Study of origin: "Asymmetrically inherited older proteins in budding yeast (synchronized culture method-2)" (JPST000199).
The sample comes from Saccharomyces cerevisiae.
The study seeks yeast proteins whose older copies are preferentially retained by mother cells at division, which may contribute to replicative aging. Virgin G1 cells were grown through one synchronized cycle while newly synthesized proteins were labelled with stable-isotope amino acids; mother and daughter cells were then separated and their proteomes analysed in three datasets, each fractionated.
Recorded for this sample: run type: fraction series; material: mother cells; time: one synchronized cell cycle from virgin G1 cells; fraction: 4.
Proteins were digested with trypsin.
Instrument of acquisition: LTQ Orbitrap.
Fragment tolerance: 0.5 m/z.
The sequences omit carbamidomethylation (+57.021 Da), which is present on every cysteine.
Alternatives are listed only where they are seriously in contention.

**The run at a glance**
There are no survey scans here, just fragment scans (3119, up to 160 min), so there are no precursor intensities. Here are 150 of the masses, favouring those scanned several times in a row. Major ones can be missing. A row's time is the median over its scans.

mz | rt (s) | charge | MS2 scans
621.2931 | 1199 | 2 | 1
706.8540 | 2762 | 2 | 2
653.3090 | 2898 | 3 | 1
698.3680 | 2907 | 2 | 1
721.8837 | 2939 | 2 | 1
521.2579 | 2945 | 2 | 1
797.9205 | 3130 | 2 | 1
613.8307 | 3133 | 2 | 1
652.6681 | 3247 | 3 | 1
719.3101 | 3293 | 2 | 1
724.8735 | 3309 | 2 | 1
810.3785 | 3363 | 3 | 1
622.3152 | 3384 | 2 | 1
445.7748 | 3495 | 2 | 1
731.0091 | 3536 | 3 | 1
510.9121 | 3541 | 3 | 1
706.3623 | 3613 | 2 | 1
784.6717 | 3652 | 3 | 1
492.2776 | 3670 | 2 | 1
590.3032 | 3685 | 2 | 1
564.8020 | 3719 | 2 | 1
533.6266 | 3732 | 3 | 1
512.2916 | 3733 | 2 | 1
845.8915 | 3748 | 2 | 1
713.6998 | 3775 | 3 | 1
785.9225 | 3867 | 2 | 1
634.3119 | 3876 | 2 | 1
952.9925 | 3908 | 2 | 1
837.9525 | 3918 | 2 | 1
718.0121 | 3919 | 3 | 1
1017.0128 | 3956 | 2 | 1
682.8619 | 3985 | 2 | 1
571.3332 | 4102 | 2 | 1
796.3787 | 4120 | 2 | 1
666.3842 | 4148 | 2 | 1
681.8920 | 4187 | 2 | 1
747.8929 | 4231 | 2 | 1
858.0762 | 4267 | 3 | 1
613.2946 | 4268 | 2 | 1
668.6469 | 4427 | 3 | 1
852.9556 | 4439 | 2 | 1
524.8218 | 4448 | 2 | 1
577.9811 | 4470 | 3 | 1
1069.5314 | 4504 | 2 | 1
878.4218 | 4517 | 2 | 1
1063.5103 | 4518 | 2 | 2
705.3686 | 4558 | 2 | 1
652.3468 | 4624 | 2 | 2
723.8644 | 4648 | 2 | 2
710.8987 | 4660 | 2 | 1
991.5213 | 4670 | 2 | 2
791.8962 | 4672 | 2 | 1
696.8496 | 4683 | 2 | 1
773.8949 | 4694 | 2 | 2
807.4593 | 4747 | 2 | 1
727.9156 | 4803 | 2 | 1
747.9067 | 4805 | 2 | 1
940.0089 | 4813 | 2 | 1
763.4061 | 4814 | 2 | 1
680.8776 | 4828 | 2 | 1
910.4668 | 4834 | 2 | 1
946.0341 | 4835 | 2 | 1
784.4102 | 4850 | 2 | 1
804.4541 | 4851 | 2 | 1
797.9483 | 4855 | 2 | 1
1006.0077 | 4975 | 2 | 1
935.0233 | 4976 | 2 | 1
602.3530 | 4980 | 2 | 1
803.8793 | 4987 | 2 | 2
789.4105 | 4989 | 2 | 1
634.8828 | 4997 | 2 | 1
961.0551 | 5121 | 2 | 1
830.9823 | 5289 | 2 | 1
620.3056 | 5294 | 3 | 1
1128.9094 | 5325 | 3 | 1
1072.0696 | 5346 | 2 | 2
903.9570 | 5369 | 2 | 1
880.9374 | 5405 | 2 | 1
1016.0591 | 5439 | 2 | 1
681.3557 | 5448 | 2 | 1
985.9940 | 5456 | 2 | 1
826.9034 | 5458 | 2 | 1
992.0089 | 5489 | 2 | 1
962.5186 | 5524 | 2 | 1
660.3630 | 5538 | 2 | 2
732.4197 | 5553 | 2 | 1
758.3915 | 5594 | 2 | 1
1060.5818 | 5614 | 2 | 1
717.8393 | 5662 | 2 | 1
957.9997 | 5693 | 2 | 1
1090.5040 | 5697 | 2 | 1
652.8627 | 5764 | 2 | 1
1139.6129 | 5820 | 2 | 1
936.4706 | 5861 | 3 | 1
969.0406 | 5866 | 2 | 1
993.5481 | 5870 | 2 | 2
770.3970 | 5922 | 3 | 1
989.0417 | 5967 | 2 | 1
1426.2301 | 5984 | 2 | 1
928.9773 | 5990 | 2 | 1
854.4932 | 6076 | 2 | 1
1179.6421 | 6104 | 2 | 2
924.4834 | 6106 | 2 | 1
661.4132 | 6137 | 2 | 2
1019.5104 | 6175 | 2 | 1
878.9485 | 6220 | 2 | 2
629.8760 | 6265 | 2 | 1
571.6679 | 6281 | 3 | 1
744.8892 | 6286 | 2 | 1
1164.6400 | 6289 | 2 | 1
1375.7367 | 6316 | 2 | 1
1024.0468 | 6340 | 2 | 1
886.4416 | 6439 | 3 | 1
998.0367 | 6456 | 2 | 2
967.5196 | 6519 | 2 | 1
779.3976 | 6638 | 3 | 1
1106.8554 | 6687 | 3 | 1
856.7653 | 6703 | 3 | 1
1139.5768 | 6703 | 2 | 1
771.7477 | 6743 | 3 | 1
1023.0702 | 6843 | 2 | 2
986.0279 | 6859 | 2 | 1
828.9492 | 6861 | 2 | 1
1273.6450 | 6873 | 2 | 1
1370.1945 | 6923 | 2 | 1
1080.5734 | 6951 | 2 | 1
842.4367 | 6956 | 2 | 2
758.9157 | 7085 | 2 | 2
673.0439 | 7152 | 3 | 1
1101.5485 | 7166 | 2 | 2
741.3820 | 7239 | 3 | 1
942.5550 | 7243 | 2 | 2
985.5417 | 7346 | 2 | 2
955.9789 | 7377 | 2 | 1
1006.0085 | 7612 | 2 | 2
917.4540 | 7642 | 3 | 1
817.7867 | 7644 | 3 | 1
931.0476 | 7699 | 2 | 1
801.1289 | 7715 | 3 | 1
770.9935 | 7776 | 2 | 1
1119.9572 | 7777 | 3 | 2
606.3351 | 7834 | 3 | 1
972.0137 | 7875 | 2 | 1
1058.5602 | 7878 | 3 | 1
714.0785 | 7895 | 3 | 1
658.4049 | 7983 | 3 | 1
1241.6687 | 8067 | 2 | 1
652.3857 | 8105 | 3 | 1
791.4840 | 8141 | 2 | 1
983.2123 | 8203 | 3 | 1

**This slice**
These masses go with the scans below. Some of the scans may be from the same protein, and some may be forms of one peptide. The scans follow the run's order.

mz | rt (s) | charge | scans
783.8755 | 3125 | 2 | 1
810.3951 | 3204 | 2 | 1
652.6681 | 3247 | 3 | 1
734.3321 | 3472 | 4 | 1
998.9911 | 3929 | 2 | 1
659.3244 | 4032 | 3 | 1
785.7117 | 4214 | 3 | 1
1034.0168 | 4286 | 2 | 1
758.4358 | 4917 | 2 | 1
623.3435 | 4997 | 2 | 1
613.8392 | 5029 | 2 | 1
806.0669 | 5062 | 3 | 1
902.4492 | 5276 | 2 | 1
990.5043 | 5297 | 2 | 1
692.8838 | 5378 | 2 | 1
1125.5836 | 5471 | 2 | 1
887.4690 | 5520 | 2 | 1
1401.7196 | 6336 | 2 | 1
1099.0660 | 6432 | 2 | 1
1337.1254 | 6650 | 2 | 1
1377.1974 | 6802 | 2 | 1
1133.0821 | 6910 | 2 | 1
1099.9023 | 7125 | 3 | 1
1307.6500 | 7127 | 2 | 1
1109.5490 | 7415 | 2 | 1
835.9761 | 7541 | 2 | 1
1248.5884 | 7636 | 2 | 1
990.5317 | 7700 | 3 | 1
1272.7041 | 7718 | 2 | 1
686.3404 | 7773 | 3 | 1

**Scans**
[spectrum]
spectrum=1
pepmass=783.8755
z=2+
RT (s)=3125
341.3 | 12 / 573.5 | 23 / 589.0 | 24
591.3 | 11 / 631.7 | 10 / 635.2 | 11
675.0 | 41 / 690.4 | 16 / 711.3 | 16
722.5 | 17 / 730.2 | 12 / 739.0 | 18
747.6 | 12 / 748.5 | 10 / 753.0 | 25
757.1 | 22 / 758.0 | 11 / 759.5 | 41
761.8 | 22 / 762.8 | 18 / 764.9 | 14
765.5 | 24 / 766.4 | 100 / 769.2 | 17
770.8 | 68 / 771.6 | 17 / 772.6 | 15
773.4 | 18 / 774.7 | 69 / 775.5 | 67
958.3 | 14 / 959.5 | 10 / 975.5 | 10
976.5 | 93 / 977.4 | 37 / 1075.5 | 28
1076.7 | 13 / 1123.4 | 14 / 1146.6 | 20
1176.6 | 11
Fragment matches: 690.4 = y6+; 976.5 = y9+ +GND; 1075.5 = y10+ +V; 1146.6 = y11+ +A; 675.0 = y13++ +SD; 591.3 = b6+; 774.7 = p-H2O++; 977.4 = y9+ M+1; 1076.7 = y10+ M+1
Leading candidate: FASDAVGNDTLEHGK[Label:13C(6)], secure

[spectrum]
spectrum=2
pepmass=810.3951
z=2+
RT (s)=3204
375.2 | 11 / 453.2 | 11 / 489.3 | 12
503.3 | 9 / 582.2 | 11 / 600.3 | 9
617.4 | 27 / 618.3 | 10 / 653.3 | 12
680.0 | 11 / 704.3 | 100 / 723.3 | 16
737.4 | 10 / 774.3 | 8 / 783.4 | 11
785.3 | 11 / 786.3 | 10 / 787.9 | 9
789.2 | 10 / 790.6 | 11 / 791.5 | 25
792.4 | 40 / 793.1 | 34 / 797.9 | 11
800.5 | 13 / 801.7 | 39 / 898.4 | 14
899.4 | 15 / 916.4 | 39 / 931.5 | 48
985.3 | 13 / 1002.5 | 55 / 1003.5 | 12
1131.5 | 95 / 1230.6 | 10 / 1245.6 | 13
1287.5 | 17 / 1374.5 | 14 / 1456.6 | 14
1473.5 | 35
Fragment matches: 375.2 = y3+ +EVK; 503.3 = y4+ +Q; 617.4 = y5+ +N; 704.3 = y6+ +S; 931.5 = y8+ +NI; 1002.5 = y9+ +A; 1131.5 = y10+ +E; 1230.6 = y11+ +V; 1287.5 = y12+ +G; 680.0 = y13++ +A; 723.3 = y14++ +S; 489.3 = b6+; 916.4 = b10+; 1003.5 = b11+ +S; 1245.6 = b13+ +NQ; 1374.5 = b14+ +E; 1473.5 = b15+ +V; 800.5 = y7-NH3+; 785.3 = b9-H2O+; 898.4 = b10-H2O+; 899.4 = b10-NH3+; 1456.6 = b15-NH3+; 600.3 = y5-NH3+ or b7-H2O+; 801.7 = p-H2O++
Leading candidate: SSSAGVEANISNQEVK, secure

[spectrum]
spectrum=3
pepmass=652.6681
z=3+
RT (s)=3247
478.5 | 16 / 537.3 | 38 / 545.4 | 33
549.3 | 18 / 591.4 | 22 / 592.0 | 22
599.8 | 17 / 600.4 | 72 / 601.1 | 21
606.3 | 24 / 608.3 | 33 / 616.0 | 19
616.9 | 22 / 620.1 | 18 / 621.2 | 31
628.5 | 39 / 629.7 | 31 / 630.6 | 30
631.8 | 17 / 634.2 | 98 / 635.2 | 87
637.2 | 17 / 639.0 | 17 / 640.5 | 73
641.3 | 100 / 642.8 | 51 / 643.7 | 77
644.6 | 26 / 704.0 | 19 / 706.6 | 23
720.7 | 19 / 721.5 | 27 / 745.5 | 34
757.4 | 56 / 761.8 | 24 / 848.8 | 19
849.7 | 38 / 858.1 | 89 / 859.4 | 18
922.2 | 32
Fragment matches: 545.4 = y5+; 745.5 = y7+ +TV; 600.4 = y11++; 858.1 = y15++; 922.2 = y16++ +Q; 628.5 = b5+; 757.4 = b6+ +E; 549.3 = b9++ +PEN; 606.3 = b10++ +N; 706.6 = b12++ +TV; 478.5 = y9-H2O++
Leading candidate: IQKEEEPENNTVIEGVK, secure

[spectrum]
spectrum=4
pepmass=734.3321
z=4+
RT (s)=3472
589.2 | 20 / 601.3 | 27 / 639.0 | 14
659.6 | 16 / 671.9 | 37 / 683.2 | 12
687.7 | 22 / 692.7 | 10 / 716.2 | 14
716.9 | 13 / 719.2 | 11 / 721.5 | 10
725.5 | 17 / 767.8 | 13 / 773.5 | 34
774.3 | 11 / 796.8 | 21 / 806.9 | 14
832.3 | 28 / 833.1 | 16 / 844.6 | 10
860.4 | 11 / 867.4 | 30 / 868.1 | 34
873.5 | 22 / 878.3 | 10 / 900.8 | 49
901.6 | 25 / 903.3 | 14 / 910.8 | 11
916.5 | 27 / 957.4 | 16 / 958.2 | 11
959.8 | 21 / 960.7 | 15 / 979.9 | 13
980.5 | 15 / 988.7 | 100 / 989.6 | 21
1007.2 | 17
Fragment matches: 867.4 = y15++; 988.7 = y18++ +GNA; 773.5 = y22+++; 860.4 = b9+
Leading candidate: TSQSNVGDAVGNADSVEFNSEHDSPSKR, probable

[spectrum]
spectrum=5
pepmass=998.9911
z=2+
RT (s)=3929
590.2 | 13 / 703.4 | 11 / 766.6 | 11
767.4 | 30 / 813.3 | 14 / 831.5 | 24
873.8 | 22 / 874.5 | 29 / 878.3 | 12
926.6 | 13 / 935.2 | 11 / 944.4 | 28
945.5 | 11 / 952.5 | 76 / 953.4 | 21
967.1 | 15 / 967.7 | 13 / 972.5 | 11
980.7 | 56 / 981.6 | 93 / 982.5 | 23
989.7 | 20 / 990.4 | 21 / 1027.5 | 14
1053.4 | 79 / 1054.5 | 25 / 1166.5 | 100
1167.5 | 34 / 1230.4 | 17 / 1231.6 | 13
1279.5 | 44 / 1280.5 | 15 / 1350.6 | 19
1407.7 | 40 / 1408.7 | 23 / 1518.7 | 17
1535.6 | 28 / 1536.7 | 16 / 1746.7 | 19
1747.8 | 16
Fragment matches: 767.4 = y7+; 952.5 = y9+ +GQ; 1053.4 = y10+ +T; 1166.5 = y11+ +L; 1279.5 = y12+ +I; 1350.6 = y13+ +A; 1407.7 = y14+ +G; 1535.6 = y15+ +Q; 590.2 = b6+; 831.5 = b9+ +GAI; 944.4 = b10+ +L; 1230.4 = b13+ +TGQ; 878.3 = y8-NH3+; 935.2 = y9-NH3+; 1518.7 = y15-NH3+; 813.3 = b9-H2O+; 1027.5 = b11-H2O+; 989.7 = p-H2O++; 945.5 = b10+ M+1; 953.4 = y9+ M+1; 1054.5 = y10+ M+1; 1167.5 = y11+ M+1; 1231.6 = b13+ M+1; 1280.5 = y12+ M+1; 1408.7 = y14+ M+1; 1536.7 = y15+ M+1
Leading candidate: YGAAVQGAILTGQSTSDETK, probable

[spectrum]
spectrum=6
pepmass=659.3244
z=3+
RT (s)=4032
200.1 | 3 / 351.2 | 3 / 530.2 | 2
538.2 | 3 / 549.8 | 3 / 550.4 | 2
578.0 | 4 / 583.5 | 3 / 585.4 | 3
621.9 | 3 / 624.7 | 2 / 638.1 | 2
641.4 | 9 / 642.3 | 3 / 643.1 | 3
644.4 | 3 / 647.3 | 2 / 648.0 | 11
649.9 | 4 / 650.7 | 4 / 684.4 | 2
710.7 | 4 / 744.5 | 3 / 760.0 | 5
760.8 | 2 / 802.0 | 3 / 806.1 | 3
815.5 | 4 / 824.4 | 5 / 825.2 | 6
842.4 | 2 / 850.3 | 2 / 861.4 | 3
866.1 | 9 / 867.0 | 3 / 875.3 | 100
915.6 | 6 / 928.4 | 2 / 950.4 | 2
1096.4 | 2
Fragment matches: 585.4 = y5+; 684.4 = y6+ +V; 928.4 = y8+ +ED; 538.2 = y9++ +F; 760.0 = y13++; 824.4 = y14++ +E; 875.3 = y15++ +T; 915.6 = b16++; 866.1 = y15-H2O++; 200.1 = a2+
Leading candidate: NITEVDKTFEDVHVSDK, secure

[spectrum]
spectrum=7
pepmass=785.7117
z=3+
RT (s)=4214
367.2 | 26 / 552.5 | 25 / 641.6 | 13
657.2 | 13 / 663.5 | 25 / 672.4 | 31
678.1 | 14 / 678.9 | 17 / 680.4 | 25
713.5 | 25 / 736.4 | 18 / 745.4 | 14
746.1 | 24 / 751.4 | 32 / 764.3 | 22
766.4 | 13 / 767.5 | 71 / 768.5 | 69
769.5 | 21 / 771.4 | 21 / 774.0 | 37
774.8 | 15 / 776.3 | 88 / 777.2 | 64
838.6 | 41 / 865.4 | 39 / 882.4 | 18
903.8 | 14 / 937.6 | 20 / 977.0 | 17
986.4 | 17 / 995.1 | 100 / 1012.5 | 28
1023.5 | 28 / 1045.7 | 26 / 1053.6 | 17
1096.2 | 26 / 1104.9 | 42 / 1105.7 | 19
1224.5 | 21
Fragment matches: no ion series assigned
Leading candidate: unidentified

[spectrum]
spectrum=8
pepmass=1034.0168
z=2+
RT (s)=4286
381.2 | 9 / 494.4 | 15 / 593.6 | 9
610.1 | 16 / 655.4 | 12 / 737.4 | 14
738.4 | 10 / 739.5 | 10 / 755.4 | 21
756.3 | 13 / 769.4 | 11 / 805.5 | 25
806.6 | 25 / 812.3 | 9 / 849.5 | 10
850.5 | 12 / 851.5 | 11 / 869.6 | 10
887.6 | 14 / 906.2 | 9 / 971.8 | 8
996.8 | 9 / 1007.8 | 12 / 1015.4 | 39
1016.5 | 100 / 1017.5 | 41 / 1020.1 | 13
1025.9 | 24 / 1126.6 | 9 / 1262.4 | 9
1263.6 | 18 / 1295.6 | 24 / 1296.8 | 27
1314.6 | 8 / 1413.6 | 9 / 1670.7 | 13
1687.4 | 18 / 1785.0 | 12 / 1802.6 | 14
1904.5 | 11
Fragment matches: 381.2 = y3+ +DLK[Label:13C(6)]; 494.4 = y4+ +I; 593.6 = y5+ +V; 805.5 = y7+ +PD; 1295.6 = y12+; 769.4 = y14++ +QI; 812.3 = y15++ +S; 1262.4 = b12+; 755.4 = b7-NH3+; 756.3 = b7-NH3+ M+1
Leading candidate: NNNTSQISSTNTPDVIDLK[Label:13C(6)], secure

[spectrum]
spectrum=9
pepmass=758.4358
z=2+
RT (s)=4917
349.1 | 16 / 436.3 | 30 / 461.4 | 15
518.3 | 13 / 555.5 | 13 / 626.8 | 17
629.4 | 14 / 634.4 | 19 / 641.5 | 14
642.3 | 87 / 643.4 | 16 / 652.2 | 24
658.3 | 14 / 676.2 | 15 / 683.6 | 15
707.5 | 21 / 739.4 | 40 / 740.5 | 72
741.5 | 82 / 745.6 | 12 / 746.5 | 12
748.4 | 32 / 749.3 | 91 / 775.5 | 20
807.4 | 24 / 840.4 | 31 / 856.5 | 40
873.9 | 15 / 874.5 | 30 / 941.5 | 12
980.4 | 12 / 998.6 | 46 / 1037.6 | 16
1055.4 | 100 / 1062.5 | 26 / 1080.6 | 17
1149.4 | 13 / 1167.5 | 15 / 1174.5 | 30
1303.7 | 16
Fragment matches: 349.1 = y3+ +DSK; 436.3 = y4+ +S; 1174.5 = y12+; 1303.7 = y13+ +E; 652.2 = y13++; 1080.6 = b11+; 1167.5 = b12+ +S; 749.3 = p-H2O++
Leading candidate: VIELGGIVVSLSDSK, favoured

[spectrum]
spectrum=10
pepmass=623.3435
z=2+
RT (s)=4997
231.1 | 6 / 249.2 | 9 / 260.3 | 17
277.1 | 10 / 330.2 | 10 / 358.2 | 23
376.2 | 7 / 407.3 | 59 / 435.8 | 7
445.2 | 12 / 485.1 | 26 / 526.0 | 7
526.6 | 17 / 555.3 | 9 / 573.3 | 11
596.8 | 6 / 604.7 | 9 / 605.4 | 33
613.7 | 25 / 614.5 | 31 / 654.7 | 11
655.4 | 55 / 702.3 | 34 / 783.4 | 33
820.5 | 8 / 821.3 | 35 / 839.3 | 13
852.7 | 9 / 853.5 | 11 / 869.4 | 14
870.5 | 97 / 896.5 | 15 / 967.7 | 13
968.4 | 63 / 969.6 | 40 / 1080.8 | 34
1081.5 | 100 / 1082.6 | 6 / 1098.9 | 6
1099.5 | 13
Fragment matches: 526.6 = y4+; 655.4 = y5+ +E; 783.4 = y6+ +Q; 870.5 = y7+ +S; 435.8 = y7++; 969.6 = y8+ +V; 277.1 = b2+ +EF; 376.2 = b3+ +V; 853.5 = y7-NH3+; 358.2 = b3-H2O+; 445.2 = b4-H2O+; 573.3 = b5-H2O+; 702.3 = b6-H2O+; 249.2 = a2+ or y2-NH3+; 614.5 = p-H2O++
Leading candidate: EFVSQELFIK[Label:13C(6)], secure

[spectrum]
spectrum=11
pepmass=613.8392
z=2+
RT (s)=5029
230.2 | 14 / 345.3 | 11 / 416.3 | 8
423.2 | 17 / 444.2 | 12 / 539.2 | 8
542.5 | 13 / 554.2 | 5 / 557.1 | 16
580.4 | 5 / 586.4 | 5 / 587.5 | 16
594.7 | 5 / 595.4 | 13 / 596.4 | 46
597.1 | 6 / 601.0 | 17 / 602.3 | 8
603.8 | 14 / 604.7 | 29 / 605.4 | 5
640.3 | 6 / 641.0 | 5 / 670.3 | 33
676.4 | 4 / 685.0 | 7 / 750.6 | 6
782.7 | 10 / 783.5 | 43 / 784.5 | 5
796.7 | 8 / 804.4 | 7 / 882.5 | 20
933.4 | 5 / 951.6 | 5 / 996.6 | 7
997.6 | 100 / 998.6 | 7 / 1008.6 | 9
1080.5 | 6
Fragment matches: 542.5 = y4+; 670.3 = y5+ +Q; 783.5 = y6+ +I; 882.5 = y7+ +V; 997.6 = y8+ +D; 230.2 = b2+ +TQ; 345.3 = b3+ +D; 444.2 = b4+ +V; 557.1 = b5+ +I; 539.2 = b5-H2O+; 416.3 = a4+; 604.7 = p-H2O++; 784.5 = y6+ M+1; 998.6 = y8+ M+1
Leading candidate: TQDVIQLFEK[Label:13C(6)], secure

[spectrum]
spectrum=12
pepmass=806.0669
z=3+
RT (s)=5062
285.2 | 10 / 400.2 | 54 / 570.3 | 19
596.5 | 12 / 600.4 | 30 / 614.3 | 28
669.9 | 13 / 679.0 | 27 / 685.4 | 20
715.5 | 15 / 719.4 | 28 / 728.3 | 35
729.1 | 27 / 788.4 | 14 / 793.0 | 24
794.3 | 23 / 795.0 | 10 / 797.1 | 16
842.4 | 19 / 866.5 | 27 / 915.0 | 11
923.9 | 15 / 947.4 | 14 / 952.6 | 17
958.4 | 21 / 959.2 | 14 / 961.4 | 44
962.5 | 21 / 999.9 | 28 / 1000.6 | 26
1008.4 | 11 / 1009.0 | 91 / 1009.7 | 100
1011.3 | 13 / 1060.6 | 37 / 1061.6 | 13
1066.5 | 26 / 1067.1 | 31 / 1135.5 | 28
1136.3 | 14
Fragment matches: 400.2 = y4+; 570.3 = y6+ +GI; 685.4 = y7+ +D; 961.4 = y9+ +FE; 1060.6 = y10+ +V; 958.4 = y17++; 614.3 = b5+; 679.0 = b11++; 728.3 = b12++ +V; 866.5 = b14++ +FE; 923.9 = b15++ +D; 952.6 = b16++ +G; 1009.0 = b17++ +I; 669.9 = b11-H2O++; 719.4 = b12-H2O++; 793.0 = b13-H2O++; 915.0 = b15-H2O++; 285.2 = y3-H2O+ or b2+; 1066.5 = y19++ or b9-NH3+; 1135.5 = b20++ or y20++; 962.5 = y9+ M+1; 1061.6 = y10+ M+1
Leading candidate: FHTDIKPDECIVFEDGIPGVK, secure

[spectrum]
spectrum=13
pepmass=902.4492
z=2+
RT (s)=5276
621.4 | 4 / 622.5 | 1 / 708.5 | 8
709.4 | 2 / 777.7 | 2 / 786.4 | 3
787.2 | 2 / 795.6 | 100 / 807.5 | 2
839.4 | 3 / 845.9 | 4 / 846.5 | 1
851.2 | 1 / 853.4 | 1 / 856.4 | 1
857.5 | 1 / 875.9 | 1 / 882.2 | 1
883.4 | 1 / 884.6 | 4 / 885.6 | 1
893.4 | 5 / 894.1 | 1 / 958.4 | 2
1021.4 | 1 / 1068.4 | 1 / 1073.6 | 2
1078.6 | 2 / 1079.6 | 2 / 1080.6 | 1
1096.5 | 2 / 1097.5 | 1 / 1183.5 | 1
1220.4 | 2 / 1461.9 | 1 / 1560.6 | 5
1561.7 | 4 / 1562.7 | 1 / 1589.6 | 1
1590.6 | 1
Fragment matches: 1220.4 = y10+; 795.6 = y14++; 845.9 = y15++ +T; 786.4 = y14-H2O++; 893.4 = p-H2O++
Leading candidate: ITPSGQFDLMSPTFEK[Label:13C(6)], uncertain; alternatively NIDYDSLEFKFERK, outside chance

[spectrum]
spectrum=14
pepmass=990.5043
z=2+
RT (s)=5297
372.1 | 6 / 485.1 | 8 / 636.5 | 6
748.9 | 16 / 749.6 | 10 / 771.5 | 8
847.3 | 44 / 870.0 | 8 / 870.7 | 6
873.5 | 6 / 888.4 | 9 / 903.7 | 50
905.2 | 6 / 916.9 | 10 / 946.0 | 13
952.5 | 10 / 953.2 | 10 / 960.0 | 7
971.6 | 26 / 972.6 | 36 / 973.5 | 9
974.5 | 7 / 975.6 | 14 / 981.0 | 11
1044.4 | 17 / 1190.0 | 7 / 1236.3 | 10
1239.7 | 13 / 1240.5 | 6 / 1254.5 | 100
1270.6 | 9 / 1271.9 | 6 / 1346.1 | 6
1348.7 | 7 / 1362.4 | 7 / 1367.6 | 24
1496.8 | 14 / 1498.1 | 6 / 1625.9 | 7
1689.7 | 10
Fragment matches: 771.5 = y7+; 1044.4 = y9+ +SW; 1254.5 = y11+ +PI; 1367.6 = y12+ +I; 1496.8 = y13+ +E; 748.9 = y13++; 1625.9 = y14+ +E; 870.0 = y15++ +I; 1689.7 = b14+
Leading candidate: IQIEEIPISWHEVDGSK, secure

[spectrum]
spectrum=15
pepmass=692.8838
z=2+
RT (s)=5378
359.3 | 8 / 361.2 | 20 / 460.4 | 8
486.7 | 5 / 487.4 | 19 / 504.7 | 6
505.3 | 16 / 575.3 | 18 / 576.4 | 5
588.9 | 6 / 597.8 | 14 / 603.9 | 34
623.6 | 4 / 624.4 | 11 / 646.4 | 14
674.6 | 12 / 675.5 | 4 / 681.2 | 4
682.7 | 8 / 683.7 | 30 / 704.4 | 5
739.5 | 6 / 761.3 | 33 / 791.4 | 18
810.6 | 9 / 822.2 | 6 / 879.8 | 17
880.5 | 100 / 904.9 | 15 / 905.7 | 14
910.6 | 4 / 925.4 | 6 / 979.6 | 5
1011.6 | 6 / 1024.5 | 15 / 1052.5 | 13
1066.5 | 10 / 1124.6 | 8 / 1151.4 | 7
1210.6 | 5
Fragment matches: no ion series assigned
Leading candidate: no confident match

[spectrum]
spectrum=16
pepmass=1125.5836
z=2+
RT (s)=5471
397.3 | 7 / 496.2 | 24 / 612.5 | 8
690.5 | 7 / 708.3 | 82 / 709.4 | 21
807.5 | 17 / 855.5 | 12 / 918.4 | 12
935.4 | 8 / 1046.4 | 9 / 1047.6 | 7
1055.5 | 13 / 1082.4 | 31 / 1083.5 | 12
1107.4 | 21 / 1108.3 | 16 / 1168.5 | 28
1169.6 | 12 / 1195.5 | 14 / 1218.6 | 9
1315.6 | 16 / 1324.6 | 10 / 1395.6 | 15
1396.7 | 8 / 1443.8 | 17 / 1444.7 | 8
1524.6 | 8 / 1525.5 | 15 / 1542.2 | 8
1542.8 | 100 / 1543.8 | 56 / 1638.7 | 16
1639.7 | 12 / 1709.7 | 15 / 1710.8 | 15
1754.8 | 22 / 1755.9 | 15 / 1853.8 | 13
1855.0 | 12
Fragment matches: 397.3 = y3+ +SYK; 496.2 = y4+ +V; 807.5 = y7+ +VPD; 935.4 = y8+ +Q; 1082.4 = y9+ +F; 1195.5 = y10+ +I; 1324.6 = y11+ +E; 1395.6 = y12+ +A; 1524.6 = y13+ +E; 1638.7 = y15+ +GG; 1709.7 = y16+ +A; 612.5 = b6+; 1055.5 = b11+; 1168.5 = b12+ +I; 1315.6 = b13+ +F; 1443.8 = b14+ +Q; 1542.8 = b15+ +V; 1754.8 = b17+ +PD; 1853.8 = b18+ +V; 918.4 = y8-NH3+; 708.3 = y6+ or b8-H2O+; 855.5 = b9+ or y16++; 1083.5 = y9+ M+1; 1169.6 = b12+ M+1; 1396.7 = y12+ M+1; 1444.7 = b14+ M+1; 1543.8 = b15+ M+1; 1710.8 = y16+ M+1; 1755.9 = b17+ M+1; 1855.0 = b18+ M+1
Leading candidate: KGIEIAGGEAEIFQVPDVSYK, secure

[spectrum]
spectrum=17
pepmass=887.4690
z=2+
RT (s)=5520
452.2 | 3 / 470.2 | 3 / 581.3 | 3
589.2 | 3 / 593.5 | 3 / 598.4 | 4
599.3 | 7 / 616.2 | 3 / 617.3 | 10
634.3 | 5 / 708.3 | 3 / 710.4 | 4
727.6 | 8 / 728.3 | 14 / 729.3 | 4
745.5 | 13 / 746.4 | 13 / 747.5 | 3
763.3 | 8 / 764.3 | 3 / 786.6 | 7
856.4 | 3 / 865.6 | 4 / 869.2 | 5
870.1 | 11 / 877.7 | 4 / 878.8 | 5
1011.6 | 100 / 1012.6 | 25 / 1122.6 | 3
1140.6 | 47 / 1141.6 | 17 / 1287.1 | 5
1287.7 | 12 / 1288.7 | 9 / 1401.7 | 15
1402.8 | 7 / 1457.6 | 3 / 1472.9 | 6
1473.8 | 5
Fragment matches: 634.3 = y5+; 763.3 = y6+ +E; 1288.7 = y11+; 1401.7 = y12+ +L; 1472.9 = y13+ +A; 599.3 = b6+; 1011.6 = b10+; 1140.6 = b11+ +E; 617.3 = y5-NH3+; 745.5 = y6-H2O+; 581.3 = b6-H2O+; 1122.6 = b11-H2O+; 728.3 = y13-H2O++ or y13-NH3++; 764.3 = y6+ M+1; 1012.6 = b10+ M+1; 1141.6 = b11+ M+1; 1402.8 = y12+ M+1; 1473.8 = y13+ M+1
Leading candidate: LMGALLDEAPEHPKPR, probable

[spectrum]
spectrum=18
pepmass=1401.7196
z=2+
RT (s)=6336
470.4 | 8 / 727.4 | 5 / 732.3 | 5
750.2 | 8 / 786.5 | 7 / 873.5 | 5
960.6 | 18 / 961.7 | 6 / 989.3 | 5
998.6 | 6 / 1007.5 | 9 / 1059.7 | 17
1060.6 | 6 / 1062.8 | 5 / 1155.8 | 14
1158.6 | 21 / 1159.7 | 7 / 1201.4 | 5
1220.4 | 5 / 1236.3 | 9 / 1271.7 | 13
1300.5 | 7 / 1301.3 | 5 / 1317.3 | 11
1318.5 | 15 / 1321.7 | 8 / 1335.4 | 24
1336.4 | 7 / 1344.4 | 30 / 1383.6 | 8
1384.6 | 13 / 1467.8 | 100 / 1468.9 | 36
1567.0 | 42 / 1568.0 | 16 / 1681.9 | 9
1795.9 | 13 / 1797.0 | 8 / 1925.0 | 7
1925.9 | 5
Fragment matches: 470.4 = y4+; 786.5 = y7+ +GMK; 873.5 = y8+ +S; 960.6 = y9+ +S; 1059.7 = y10+ +V; 1158.6 = y11+ +V; 1271.7 = y12+ +I; 1467.8 = y14+ +PV; 1567.0 = y15+ +V; 1681.9 = y16+ +D; 1795.9 = y17+ +N; 1925.0 = y18+ +E; 1062.8 = y20++ +AQ; 1155.8 = y21++ +W; 1220.4 = y22++ +E; 1344.4 = y24++ +TF; 750.2 = b6+; 1007.5 = b8+ +QE; 1236.3 = b10+ +ND; 1335.4 = b11+ +V; 732.3 = b6-H2O+; 989.3 = b8-H2O+; 1317.3 = b11-H2O+; 1318.5 = b11-NH3+; 961.7 = y9+ M+1; 1060.6 = y10+ M+1; 1159.7 = y11+ M+1; 1336.4 = b11+ M+1; 1468.9 = y14+ M+1; 1568.0 = y15+ M+1; 1797.0 = y17+ M+1; 1925.9 = y18+ M+1
Leading candidate: DTFEWAQENDVPVIVVSSGMKPIIK, secure

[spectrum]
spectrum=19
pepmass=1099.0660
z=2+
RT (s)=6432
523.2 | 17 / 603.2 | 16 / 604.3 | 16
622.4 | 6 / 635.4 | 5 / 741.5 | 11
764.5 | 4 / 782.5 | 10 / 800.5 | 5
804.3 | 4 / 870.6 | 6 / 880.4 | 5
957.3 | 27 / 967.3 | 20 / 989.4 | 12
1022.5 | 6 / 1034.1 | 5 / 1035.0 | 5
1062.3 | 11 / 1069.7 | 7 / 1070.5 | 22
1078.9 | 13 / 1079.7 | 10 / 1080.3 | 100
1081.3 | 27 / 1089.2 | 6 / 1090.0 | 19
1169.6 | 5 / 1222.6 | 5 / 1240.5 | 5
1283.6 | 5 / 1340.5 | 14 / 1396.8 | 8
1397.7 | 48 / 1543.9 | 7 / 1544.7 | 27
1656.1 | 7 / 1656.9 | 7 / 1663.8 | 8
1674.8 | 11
Fragment matches: 741.5 = y6+; 870.6 = y7+ +E; 957.3 = y8+ +S; 1070.5 = y9+ +I; 1169.6 = y10+ +V; 1283.6 = y11+ +N; 1340.5 = y12+ +G; 1397.7 = y13+ +G; 1544.7 = y14+ +F; 967.3 = y17++ +FEL; 800.5 = b6+; 1240.5 = b11+; 523.2 = b4-NH3+; 635.4 = b5-H2O+; 782.5 = b6-H2O+; 1222.6 = b11-H2O+; 1090.0 = p-H2O++
Leading candidate: EK[Label:13C(6)]FELFGGNVISELVSCEK[Label:13C(6)], secure

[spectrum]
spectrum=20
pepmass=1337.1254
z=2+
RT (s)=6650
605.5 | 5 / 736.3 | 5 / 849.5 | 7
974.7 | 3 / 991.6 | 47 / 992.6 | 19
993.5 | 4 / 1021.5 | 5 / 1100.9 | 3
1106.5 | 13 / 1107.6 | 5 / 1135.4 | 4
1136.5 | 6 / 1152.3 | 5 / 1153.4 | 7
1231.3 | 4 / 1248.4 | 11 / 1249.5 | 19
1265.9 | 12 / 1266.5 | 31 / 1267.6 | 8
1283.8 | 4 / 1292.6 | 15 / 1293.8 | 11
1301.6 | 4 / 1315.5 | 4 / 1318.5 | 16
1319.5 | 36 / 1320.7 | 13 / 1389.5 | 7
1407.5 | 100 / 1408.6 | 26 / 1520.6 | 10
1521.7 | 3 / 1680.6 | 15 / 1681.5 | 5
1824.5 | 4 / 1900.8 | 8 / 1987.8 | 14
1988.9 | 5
Fragment matches: 736.3 = y8+; 849.5 = y9+ +L; 1021.5 = y11+ +TA; 1152.3 = y12+ +M; 1407.5 = y15+ +PGT; 1520.6 = y16+ +I; 1680.6 = y17+ +C; 1900.8 = y19+ +GY; 1987.8 = y20+ +S; 1100.9 = y22++ +NV; 1153.4 = b10+; 1266.5 = b11+ +I; 1824.5 = b17+; 1292.6 = y14-H2O+; 1389.5 = y15-H2O+; 1136.5 = b10-NH3+; 1248.4 = b11-H2O+; 1249.5 = b11-NH3+; 1267.6 = b11+ M+1; 1293.8 = y14-H2O+ M+1; 1408.6 = y15+ M+1; 1681.5 = y17+ M+1; 1988.9 = y20+ M+1
Leading candidate: MLLDNVSGYCIPGTMTALMGESGAGK, probable

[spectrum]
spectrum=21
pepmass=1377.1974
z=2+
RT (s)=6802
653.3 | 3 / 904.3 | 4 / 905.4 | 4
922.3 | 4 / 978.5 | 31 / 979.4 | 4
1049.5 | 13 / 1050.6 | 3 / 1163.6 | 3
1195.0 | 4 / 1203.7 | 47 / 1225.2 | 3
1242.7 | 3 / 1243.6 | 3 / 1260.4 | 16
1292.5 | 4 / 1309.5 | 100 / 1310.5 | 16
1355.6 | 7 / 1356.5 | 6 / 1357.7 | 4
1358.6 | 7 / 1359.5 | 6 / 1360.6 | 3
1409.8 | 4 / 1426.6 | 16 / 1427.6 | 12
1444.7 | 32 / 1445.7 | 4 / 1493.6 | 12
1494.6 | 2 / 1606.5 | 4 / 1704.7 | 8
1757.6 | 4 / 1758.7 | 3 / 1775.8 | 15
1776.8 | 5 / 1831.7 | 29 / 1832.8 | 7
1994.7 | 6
Fragment matches: 653.3 = y5+; 978.5 = y8+ +PEV; 1049.5 = y9+ +A; 1309.5 = y11+ +PY; 1493.6 = y13+ +LA; 1606.5 = y14+ +I; 1831.7 = y16+ +PQ; 1994.7 = y17+ +Y; 1203.7 = y21++; 922.3 = b8+; 1260.4 = b11+ +PQI; 1444.7 = b13+ +LA; 1704.7 = b15+ +PY; 1775.8 = b16+ +A; 1292.5 = y11-NH3+; 904.3 = b8-H2O+; 1242.7 = b11-H2O+; 1355.6 = b12-H2O+; 1426.6 = b13-H2O+; 979.4 = y8+ M+1; 1050.6 = y9+ M+1; 1310.5 = y11+ M+1; 1445.7 = b13+ M+1; 1494.6 = y13+ M+1; 1776.8 = b16+ M+1; 1832.8 = y16+ M+1
Leading candidate: SFLPSINYPQILAPYAPEVNYNDK, probable

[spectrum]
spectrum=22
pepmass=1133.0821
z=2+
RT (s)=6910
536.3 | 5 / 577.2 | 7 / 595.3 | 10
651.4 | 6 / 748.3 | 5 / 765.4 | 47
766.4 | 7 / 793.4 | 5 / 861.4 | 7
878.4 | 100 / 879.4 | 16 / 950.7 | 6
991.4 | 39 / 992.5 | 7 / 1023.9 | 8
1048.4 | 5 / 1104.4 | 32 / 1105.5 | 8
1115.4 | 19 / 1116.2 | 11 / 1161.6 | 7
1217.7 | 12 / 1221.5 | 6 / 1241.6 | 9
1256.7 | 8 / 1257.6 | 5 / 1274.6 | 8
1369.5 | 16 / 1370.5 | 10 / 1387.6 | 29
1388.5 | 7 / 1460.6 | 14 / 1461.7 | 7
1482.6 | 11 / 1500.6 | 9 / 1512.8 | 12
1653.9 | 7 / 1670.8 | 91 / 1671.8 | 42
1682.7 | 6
Fragment matches: 536.3 = y4+; 651.4 = y5+ +D; 765.4 = y6+ +N; 878.4 = y7+ +L; 991.4 = y8+ +I; 1104.4 = y9+ +L; 1217.7 = y10+ +I; 1460.6 = y12+ +NE; 1670.8 = y14+ +PI; 950.7 = y16++ +TQ; 1023.9 = y17++ +F; 595.3 = b5+; 1048.4 = b9+; 1161.6 = b10+ +I; 1274.6 = b11+ +L; 1387.6 = b12+ +I; 1500.6 = b13+ +L; 748.3 = y6-NH3+; 861.4 = y7-NH3+; 1653.9 = y14-NH3+; 577.2 = b5-H2O+; 1256.7 = b11-H2O+; 1369.5 = b12-H2O+; 1482.6 = b13-H2O+; 766.4 = y6+ M+1; 879.4 = y7+ M+1; 992.5 = y8+ M+1; 1105.5 = y9+ M+1; 1370.5 = b12-H2O+ M+1; 1388.5 = b12+ M+1; 1461.7 = y12+ M+1; 1671.8 = y14+ M+1
Leading candidate: MSFTQPINEILILNDNFQK, secure

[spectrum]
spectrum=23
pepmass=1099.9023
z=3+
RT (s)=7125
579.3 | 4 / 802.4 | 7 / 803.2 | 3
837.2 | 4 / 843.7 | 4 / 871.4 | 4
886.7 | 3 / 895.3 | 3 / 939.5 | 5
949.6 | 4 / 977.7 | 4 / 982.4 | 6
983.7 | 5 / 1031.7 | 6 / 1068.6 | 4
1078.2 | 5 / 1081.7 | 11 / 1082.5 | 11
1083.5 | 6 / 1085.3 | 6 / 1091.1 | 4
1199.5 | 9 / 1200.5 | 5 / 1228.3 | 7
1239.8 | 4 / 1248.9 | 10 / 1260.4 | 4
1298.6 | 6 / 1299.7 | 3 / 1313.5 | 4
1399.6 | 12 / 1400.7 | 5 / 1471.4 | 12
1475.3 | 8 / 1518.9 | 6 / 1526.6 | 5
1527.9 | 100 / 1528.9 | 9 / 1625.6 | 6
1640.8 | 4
Fragment matches: 1248.9 = y23++; 1475.3 = y27++; 802.4 = b6+; 1526.6 = b13+; 1625.6 = b14+ +V; 1471.4 = b26++; 1527.9 = b27++ +I; 1399.6 = y13-NH3+; 803.2 = b6+ M+1; 1400.7 = y13-NH3+ M+1
Leading candidate: YWPILEPSVSQLIVQQANEQMATNEAIPK, probable

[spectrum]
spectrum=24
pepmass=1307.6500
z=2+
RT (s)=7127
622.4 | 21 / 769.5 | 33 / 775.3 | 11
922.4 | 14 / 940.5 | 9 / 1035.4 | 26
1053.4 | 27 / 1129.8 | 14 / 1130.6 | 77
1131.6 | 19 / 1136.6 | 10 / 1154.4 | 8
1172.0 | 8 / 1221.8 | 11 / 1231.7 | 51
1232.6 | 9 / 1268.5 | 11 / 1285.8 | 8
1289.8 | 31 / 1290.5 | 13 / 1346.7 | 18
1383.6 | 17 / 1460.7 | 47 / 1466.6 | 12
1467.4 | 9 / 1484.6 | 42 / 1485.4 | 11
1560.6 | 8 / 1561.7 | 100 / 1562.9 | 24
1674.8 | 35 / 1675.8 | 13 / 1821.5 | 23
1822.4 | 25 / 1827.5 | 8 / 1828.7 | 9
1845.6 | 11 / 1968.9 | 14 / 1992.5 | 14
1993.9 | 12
Fragment matches: 622.4 = y5+; 769.5 = y6+ +F; 1130.6 = y9+ +PTY; 1231.7 = y10+ +T; 1346.7 = y11+ +D; 1460.7 = y12+ +N; 1561.7 = y13+ +T; 1674.8 = y14+ +I; 1968.9 = y16+ +FF; 1172.0 = y20++; 1221.8 = y21++ +V; 940.5 = b9+; 1053.4 = b10+ +I; 1154.4 = b11+ +T; 1268.5 = b12+ +N; 1383.6 = b13+ +D; 1484.6 = b14+ +T; 1845.6 = b17+ +PTY; 775.3 = b8-H2O+; 922.4 = b9-H2O+; 1136.6 = b11-H2O+; 1466.6 = b14-H2O+; 1035.4 = b10-H2O+ or y17++; 1131.6 = y9+ M+1; 1232.6 = y10+ M+1; 1467.4 = b14-H2O+ M+1; 1485.4 = b14+ M+1; 1562.9 = y13+ M+1; 1675.8 = y14+ M+1
Leading candidate: TAVSGETFFITNDTPTYFWALAR[Label:13C(6)], secure

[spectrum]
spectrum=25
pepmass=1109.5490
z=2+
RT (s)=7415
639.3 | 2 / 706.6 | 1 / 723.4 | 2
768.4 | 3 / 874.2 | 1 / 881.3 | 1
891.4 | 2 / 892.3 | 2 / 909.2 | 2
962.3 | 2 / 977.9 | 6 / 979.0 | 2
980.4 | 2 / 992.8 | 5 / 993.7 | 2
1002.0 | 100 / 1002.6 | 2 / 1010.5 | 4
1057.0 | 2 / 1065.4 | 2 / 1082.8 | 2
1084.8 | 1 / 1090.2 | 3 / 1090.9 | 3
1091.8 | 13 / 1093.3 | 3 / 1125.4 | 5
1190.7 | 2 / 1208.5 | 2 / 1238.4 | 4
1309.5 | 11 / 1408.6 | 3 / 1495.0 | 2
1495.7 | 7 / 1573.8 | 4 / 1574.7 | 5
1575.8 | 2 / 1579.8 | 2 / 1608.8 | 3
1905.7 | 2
Fragment matches: 639.3 = y6+; 768.4 = y7+ +E; 1010.5 = y9+ +EL; 1125.4 = y10+ +D; 1238.4 = y11+ +L; 1309.5 = y12+ +A; 1408.6 = y13+ +V; 1495.7 = y14+ +S; 1608.8 = y15+ +L; 1002.0 = y19++; 909.2 = b9+; 1579.8 = b15+
Leading candidate: TNPPSLLSVALDELESTCSGK, secure

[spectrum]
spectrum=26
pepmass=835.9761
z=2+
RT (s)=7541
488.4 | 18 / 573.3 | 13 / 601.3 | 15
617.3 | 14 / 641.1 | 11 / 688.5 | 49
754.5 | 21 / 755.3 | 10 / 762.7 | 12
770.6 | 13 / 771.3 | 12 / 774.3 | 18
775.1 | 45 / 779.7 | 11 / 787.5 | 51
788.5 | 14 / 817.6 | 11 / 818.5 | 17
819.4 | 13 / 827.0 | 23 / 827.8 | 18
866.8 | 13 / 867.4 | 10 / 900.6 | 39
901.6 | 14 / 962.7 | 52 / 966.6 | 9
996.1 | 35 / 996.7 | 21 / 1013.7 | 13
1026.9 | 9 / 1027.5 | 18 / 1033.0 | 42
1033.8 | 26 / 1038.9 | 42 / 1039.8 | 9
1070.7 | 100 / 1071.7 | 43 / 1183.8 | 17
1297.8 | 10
Fragment matches: 488.4 = y4+; 617.3 = y5+ +E; 688.5 = y6+ +A; 787.5 = y7+ +V; 900.6 = y8+ +L; 1013.7 = y9+ +L; 1070.7 = y10+ +G; 1183.8 = y11+ +I; 1297.8 = y12+ +N; 762.7 = y14++ +PE; 601.3 = b5+; 754.5 = b7-NH3+; 966.6 = b9-NH3+; 573.3 = a5+; 827.0 = p-H2O++; 755.3 = b7-NH3+ M+1; 788.5 = y7+ M+1; 901.6 = y8+ M+1; 1071.7 = y10+ M+1
Leading candidate: FPENIGLLVAETVLR, secure

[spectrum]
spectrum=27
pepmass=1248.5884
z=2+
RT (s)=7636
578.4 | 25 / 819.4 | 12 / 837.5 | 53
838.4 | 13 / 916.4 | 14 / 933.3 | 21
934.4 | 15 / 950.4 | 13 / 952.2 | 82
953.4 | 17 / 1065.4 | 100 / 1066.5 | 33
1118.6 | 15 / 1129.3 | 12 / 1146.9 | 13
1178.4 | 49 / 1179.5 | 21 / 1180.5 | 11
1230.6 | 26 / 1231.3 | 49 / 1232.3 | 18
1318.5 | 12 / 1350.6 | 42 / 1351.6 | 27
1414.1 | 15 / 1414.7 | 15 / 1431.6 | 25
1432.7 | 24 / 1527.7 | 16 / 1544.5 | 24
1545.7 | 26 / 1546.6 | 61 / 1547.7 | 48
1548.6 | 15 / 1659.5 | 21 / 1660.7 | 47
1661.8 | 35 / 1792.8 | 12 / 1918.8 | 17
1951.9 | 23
Fragment matches: 578.4 = y5+; 837.5 = y7+ +CV; 952.2 = y8+ +D; 1065.4 = y9+ +L; 1178.4 = y10+ +I; 1350.6 = y12+ +TA; 1546.6 = y14+ +PV; 1660.7 = y15+ +N; 1951.9 = y17+ +CM; 950.4 = b8+; 1318.5 = b12+; 1431.6 = b13+ +I; 1544.5 = b14+ +L; 1659.5 = b15+ +D; 1918.8 = b17+ +CV; 933.3 = b8-NH3+; 1129.3 = b10-NH3+; 1230.6 = b11-NH3+; 1527.7 = b14-NH3+; 819.4 = b7-NH3+ or y7-H2O+; 1118.6 = y20++ or a10+; 838.4 = y7+ M+1; 934.4 = b8-NH3+ M+1; 953.4 = y8+ M+1; 1066.5 = y9+ M+1; 1179.5 = y10+ M+1; 1351.6 = y12+ M+1; 1432.7 = b13+ M+1; 1545.7 = b14+ M+1; 1547.7 = y14+ M+1; 1661.8 = y15+ M+1
Leading candidate: FLVNACMNPVTAILDCVNGEMK, probable

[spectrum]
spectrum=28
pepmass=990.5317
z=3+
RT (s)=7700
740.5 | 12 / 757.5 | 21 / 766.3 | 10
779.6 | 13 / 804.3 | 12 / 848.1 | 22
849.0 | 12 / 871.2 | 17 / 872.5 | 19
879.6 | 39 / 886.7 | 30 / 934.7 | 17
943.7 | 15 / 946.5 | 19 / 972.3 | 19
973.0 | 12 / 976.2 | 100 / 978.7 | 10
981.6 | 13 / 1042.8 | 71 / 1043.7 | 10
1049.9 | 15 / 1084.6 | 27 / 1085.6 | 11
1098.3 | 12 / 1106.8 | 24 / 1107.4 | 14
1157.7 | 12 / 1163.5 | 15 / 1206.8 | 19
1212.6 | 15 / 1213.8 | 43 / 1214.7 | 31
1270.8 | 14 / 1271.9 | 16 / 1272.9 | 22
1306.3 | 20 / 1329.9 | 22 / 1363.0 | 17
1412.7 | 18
Fragment matches: 757.5 = y7+; 872.5 = y8+ +D; 1084.6 = y10+ +VI; 1213.8 = y11+ +E; 779.6 = y14++ +SEK; 879.6 = y16++ +AE; 1042.8 = y19++ +PND; 1106.8 = y20++ +K; 1206.8 = y22++ +SL; 1329.9 = y24++ +DM; 1212.6 = b11+; 1412.7 = b13+ +AE; 943.7 = b17++; 1157.7 = b21++; 1270.8 = b23++ +IL; 1306.3 = b24++ +A; 1363.0 = b25++ +L; 740.5 = y7-NH3+ or b7-H2O+; 1085.6 = y10+ M+1; 1214.7 = y11+ M+1
Leading candidate: TPIDMSLKPNDAESEKEVIDTILALVK, secure

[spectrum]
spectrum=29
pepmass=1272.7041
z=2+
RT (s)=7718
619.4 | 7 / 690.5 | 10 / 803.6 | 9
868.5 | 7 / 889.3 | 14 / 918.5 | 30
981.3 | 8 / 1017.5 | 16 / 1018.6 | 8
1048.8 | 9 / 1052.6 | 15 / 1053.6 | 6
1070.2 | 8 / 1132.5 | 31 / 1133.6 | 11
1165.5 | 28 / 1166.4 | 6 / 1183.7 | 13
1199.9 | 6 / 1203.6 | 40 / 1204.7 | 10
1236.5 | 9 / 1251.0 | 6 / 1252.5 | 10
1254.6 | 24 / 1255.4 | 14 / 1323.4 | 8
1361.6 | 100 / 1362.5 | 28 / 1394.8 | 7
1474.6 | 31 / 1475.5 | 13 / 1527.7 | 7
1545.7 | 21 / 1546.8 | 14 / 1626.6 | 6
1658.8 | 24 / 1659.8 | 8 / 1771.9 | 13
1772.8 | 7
Fragment matches: 619.4 = y6+; 690.5 = y7+ +A; 918.5 = y9+ +DL; 1017.5 = y10+ +V; 1132.5 = y11+ +D; 1203.6 = y12+ +A; 1361.6 = y14+ +SA; 1474.6 = y15+ +I; 1545.7 = y16+ +A; 1658.8 = y17+ +L; 1771.9 = y18+ +I; 1048.8 = y21++ +PNI; 1183.7 = b11+; 868.5 = b8-H2O+; 1052.6 = b10-H2O+; 1394.8 = b14-H2O+; 1018.6 = y10+ M+1; 1133.6 = y11+ M+1; 1204.7 = y12+ M+1; 1362.5 = y14+ M+1; 1475.5 = y15+ M+1; 1546.8 = y16+ M+1; 1659.8 = y17+ M+1; 1772.8 = y18+ M+1
Leading candidate: YLTAPNIILAISAADVDLANSSALK, probable

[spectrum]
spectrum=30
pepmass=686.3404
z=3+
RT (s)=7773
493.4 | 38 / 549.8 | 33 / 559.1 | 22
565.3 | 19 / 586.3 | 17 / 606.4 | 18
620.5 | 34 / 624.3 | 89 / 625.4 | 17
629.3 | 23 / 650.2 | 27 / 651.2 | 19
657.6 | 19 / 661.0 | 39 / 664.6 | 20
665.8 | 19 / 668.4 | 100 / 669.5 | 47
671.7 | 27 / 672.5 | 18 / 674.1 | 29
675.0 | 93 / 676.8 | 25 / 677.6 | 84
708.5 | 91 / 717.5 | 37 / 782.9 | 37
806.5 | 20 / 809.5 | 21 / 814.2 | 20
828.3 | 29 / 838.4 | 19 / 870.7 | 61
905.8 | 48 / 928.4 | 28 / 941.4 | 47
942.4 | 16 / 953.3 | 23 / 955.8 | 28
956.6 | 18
Fragment matches: 493.4 = y4+; 624.3 = y5+ +M; 838.4 = y7+ +TI; 953.3 = y8+ +D; 559.1 = y9++ +Y; 828.3 = b7+; 941.4 = b8+ +I; 661.0 = b11++ +YDT; 717.5 = b12++ +I; 782.9 = b13++ +M; 905.8 = b15++ +NM; 955.8 = b16++ +T; 708.5 = b12-H2O++; 625.4 = y5+ M+1; 942.4 = b8+ M+1
Leading candidate: WLISQEAIYDTIMNMTK, probable

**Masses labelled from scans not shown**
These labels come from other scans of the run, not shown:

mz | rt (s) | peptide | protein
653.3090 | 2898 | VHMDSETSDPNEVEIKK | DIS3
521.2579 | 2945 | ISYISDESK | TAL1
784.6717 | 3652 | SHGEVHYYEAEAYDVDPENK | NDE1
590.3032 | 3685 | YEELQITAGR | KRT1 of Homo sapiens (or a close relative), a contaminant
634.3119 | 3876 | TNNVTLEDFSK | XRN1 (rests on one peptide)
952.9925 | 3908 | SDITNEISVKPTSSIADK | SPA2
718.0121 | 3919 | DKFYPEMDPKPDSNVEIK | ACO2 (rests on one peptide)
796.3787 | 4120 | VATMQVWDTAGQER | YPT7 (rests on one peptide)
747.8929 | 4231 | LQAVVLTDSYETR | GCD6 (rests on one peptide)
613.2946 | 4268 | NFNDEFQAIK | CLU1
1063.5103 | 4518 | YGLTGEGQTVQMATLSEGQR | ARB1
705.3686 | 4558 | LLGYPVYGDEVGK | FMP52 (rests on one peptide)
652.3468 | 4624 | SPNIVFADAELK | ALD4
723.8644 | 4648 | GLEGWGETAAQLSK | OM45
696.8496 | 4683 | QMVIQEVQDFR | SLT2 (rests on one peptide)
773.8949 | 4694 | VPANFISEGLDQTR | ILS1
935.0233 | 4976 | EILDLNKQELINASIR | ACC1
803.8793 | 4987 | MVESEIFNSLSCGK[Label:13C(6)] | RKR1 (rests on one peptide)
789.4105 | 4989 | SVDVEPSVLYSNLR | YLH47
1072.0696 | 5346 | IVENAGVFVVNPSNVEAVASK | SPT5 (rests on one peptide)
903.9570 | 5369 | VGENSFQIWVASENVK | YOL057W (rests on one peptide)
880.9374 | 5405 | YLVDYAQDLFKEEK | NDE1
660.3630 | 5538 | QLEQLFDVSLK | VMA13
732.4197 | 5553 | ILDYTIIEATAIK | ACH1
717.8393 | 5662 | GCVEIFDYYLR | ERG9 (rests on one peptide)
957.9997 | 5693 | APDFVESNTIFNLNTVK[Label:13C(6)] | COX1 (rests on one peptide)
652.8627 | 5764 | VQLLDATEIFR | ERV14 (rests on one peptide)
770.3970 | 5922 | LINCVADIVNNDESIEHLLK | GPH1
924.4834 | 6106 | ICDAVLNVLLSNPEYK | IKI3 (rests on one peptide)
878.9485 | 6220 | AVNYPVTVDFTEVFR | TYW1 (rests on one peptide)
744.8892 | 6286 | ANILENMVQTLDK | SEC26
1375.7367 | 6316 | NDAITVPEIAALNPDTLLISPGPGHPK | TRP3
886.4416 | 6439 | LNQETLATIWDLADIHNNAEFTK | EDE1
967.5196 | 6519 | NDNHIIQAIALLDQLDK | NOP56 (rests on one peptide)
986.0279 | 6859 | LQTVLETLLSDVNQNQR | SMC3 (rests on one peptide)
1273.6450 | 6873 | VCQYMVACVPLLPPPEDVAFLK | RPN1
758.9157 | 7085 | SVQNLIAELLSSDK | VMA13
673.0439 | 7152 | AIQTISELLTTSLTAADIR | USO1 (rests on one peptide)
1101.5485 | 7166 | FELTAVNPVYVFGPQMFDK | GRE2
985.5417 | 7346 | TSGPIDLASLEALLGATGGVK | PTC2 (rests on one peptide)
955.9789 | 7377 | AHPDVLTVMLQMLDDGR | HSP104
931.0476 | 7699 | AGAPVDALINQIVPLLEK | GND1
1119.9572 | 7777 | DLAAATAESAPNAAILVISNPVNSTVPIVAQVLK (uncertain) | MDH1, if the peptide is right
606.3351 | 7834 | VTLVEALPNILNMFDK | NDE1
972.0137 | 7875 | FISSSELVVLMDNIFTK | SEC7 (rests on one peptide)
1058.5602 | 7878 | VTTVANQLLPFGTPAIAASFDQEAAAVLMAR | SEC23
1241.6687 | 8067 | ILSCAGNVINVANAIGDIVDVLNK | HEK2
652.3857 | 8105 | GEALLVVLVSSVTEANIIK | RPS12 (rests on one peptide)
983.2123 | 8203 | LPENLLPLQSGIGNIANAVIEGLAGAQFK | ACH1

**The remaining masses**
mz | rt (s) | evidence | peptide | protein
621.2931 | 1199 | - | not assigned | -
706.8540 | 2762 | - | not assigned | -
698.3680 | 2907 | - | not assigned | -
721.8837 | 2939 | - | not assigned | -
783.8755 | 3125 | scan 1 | FASDAVGNDTLEHGK[Label:13C(6)] | GDH2
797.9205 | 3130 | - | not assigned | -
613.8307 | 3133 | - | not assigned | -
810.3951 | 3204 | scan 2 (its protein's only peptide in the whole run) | SSSAGVEANISNQEVK | MYO1 (rests on one peptide)
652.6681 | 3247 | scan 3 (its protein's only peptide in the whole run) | IQKEEEPENNTVIEGVK | SWI3 (rests on one peptide)
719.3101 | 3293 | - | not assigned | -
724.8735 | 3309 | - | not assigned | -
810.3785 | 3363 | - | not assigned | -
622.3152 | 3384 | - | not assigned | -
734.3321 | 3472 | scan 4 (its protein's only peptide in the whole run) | TSQSNVGDAVGNADSVEFNSEHDSPSKR | ITR1 (rests on one peptide)
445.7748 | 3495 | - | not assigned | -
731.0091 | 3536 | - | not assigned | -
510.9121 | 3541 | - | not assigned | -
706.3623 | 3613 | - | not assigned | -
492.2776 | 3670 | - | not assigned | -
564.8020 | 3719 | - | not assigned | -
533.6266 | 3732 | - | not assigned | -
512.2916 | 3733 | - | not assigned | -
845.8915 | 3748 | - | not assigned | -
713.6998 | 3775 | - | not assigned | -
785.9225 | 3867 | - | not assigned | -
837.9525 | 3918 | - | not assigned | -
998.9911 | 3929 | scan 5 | YGAAVQGAILTGQSTSDETK | SSB2 (or a close relative)
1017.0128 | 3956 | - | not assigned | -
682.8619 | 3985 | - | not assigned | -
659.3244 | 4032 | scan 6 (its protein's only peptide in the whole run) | NITEVDKTFEDVHVSDK | YJL045W (rests on one peptide)
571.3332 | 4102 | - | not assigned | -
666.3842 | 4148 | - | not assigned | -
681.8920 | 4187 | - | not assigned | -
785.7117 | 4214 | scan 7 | not assigned | -
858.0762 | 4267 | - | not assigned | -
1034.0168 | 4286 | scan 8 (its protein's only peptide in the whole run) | NNNTSQISSTNTPDVIDLK[Label:13C(6)] | ARP8 (rests on one peptide)
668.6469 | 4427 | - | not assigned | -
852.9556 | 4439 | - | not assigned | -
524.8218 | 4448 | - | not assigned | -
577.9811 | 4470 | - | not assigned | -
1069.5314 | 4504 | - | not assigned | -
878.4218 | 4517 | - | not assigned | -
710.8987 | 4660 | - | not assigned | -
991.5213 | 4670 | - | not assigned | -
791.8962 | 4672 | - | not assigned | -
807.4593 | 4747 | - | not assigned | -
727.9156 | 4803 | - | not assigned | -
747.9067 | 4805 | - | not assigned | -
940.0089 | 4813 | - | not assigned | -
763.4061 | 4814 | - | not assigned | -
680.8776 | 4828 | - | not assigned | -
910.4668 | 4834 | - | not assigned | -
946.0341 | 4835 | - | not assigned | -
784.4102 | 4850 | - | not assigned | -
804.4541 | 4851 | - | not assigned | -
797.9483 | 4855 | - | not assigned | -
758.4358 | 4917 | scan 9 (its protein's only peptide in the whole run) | VIELGGIVVSLSDSK (uncertain) | GDH3, if the peptide is right (rests on one peptide)
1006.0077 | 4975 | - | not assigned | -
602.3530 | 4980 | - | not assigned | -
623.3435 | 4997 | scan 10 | EFVSQELFIK[Label:13C(6)] | GCN1
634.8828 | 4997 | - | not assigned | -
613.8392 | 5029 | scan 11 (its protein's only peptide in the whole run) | TQDVIQLFEK[Label:13C(6)] | SHE10 (rests on one peptide)
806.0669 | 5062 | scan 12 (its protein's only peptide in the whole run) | FHTDIKPDECIVFEDGIPGVK | YKL033W-A (rests on one peptide)
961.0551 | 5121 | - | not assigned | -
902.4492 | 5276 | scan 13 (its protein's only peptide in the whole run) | ITPSGQFDLMSPTFEK[Label:13C(6)] (uncertain) | EMC1, if the peptide is right (rests on one peptide)
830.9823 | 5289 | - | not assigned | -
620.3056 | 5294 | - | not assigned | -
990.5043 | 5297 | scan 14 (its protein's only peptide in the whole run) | IQIEEIPISWHEVDGSK | ALG5 (rests on one peptide)
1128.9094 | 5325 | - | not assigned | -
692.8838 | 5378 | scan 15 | not assigned | -
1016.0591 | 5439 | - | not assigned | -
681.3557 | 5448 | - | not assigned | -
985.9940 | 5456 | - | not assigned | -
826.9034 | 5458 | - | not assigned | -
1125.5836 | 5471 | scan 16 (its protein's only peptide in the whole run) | KGIEIAGGEAEIFQVPDVSYK | RFS1 (rests on one peptide)
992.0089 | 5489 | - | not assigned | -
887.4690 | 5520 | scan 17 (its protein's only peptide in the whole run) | LMGALLDEAPEHPKPR | DAL82 (rests on one peptide)
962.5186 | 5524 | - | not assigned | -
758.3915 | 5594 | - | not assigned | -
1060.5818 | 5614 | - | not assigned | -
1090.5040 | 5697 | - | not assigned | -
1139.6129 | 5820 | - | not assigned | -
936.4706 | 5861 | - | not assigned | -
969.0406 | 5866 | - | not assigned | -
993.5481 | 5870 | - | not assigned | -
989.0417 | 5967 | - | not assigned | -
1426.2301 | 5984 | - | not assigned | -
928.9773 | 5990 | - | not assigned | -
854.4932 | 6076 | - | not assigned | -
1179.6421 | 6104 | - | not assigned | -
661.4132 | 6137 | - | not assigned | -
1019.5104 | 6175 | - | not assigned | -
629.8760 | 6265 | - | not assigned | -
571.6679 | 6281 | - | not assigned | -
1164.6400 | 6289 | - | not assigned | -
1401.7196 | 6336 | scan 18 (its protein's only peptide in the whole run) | DTFEWAQENDVPVIVVSSGMKPIIK | PYP1 (rests on one peptide)
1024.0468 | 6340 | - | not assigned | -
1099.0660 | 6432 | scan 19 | EK[Label:13C(6)]FELFGGNVISELVSCEK[Label:13C(6)] | AHA1
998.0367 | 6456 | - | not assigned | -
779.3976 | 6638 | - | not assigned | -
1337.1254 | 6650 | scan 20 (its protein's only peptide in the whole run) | MLLDNVSGYCIPGTMTALMGESGAGK | SNQ2 (rests on one peptide)
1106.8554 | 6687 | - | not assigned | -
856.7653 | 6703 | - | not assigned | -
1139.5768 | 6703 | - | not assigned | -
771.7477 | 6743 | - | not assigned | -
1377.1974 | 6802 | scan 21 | SFLPSINYPQILAPYAPEVNYNDK | ARO7
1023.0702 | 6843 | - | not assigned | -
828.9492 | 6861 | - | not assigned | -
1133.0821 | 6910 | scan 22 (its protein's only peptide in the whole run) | MSFTQPINEILILNDNFQK | NUP82 (rests on one peptide)
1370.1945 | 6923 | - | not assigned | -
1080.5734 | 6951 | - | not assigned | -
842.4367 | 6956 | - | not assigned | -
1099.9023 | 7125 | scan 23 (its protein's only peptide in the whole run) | YWPILEPSVSQLIVQQANEQMATNEAIPK | TCB1 (rests on one peptide)
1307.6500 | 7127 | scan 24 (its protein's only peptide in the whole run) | TAVSGETFFITNDTPTYFWALAR[Label:13C(6)] | ERG26 (rests on one peptide)
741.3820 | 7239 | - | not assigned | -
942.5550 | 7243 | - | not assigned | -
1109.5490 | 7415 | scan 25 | TNPPSLLSVALDELESTCSGK | MIC60
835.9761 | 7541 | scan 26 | FPENIGLLVAETVLR | NMA111
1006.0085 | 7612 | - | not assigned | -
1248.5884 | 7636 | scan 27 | FLVNACMNPVTAILDCVNGEMK | PAN5
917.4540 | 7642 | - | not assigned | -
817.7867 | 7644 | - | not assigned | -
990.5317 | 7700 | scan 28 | TPIDMSLKPNDAESEKEVIDTILALVK | PDC1
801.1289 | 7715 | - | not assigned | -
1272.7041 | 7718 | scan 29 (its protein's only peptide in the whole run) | YLTAPNIILAISAADVDLANSSALK | MGM1 (rests on one peptide)
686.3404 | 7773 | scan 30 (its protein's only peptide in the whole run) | WLISQEAIYDTIMNMTK | ATP6 (rests on one peptide)
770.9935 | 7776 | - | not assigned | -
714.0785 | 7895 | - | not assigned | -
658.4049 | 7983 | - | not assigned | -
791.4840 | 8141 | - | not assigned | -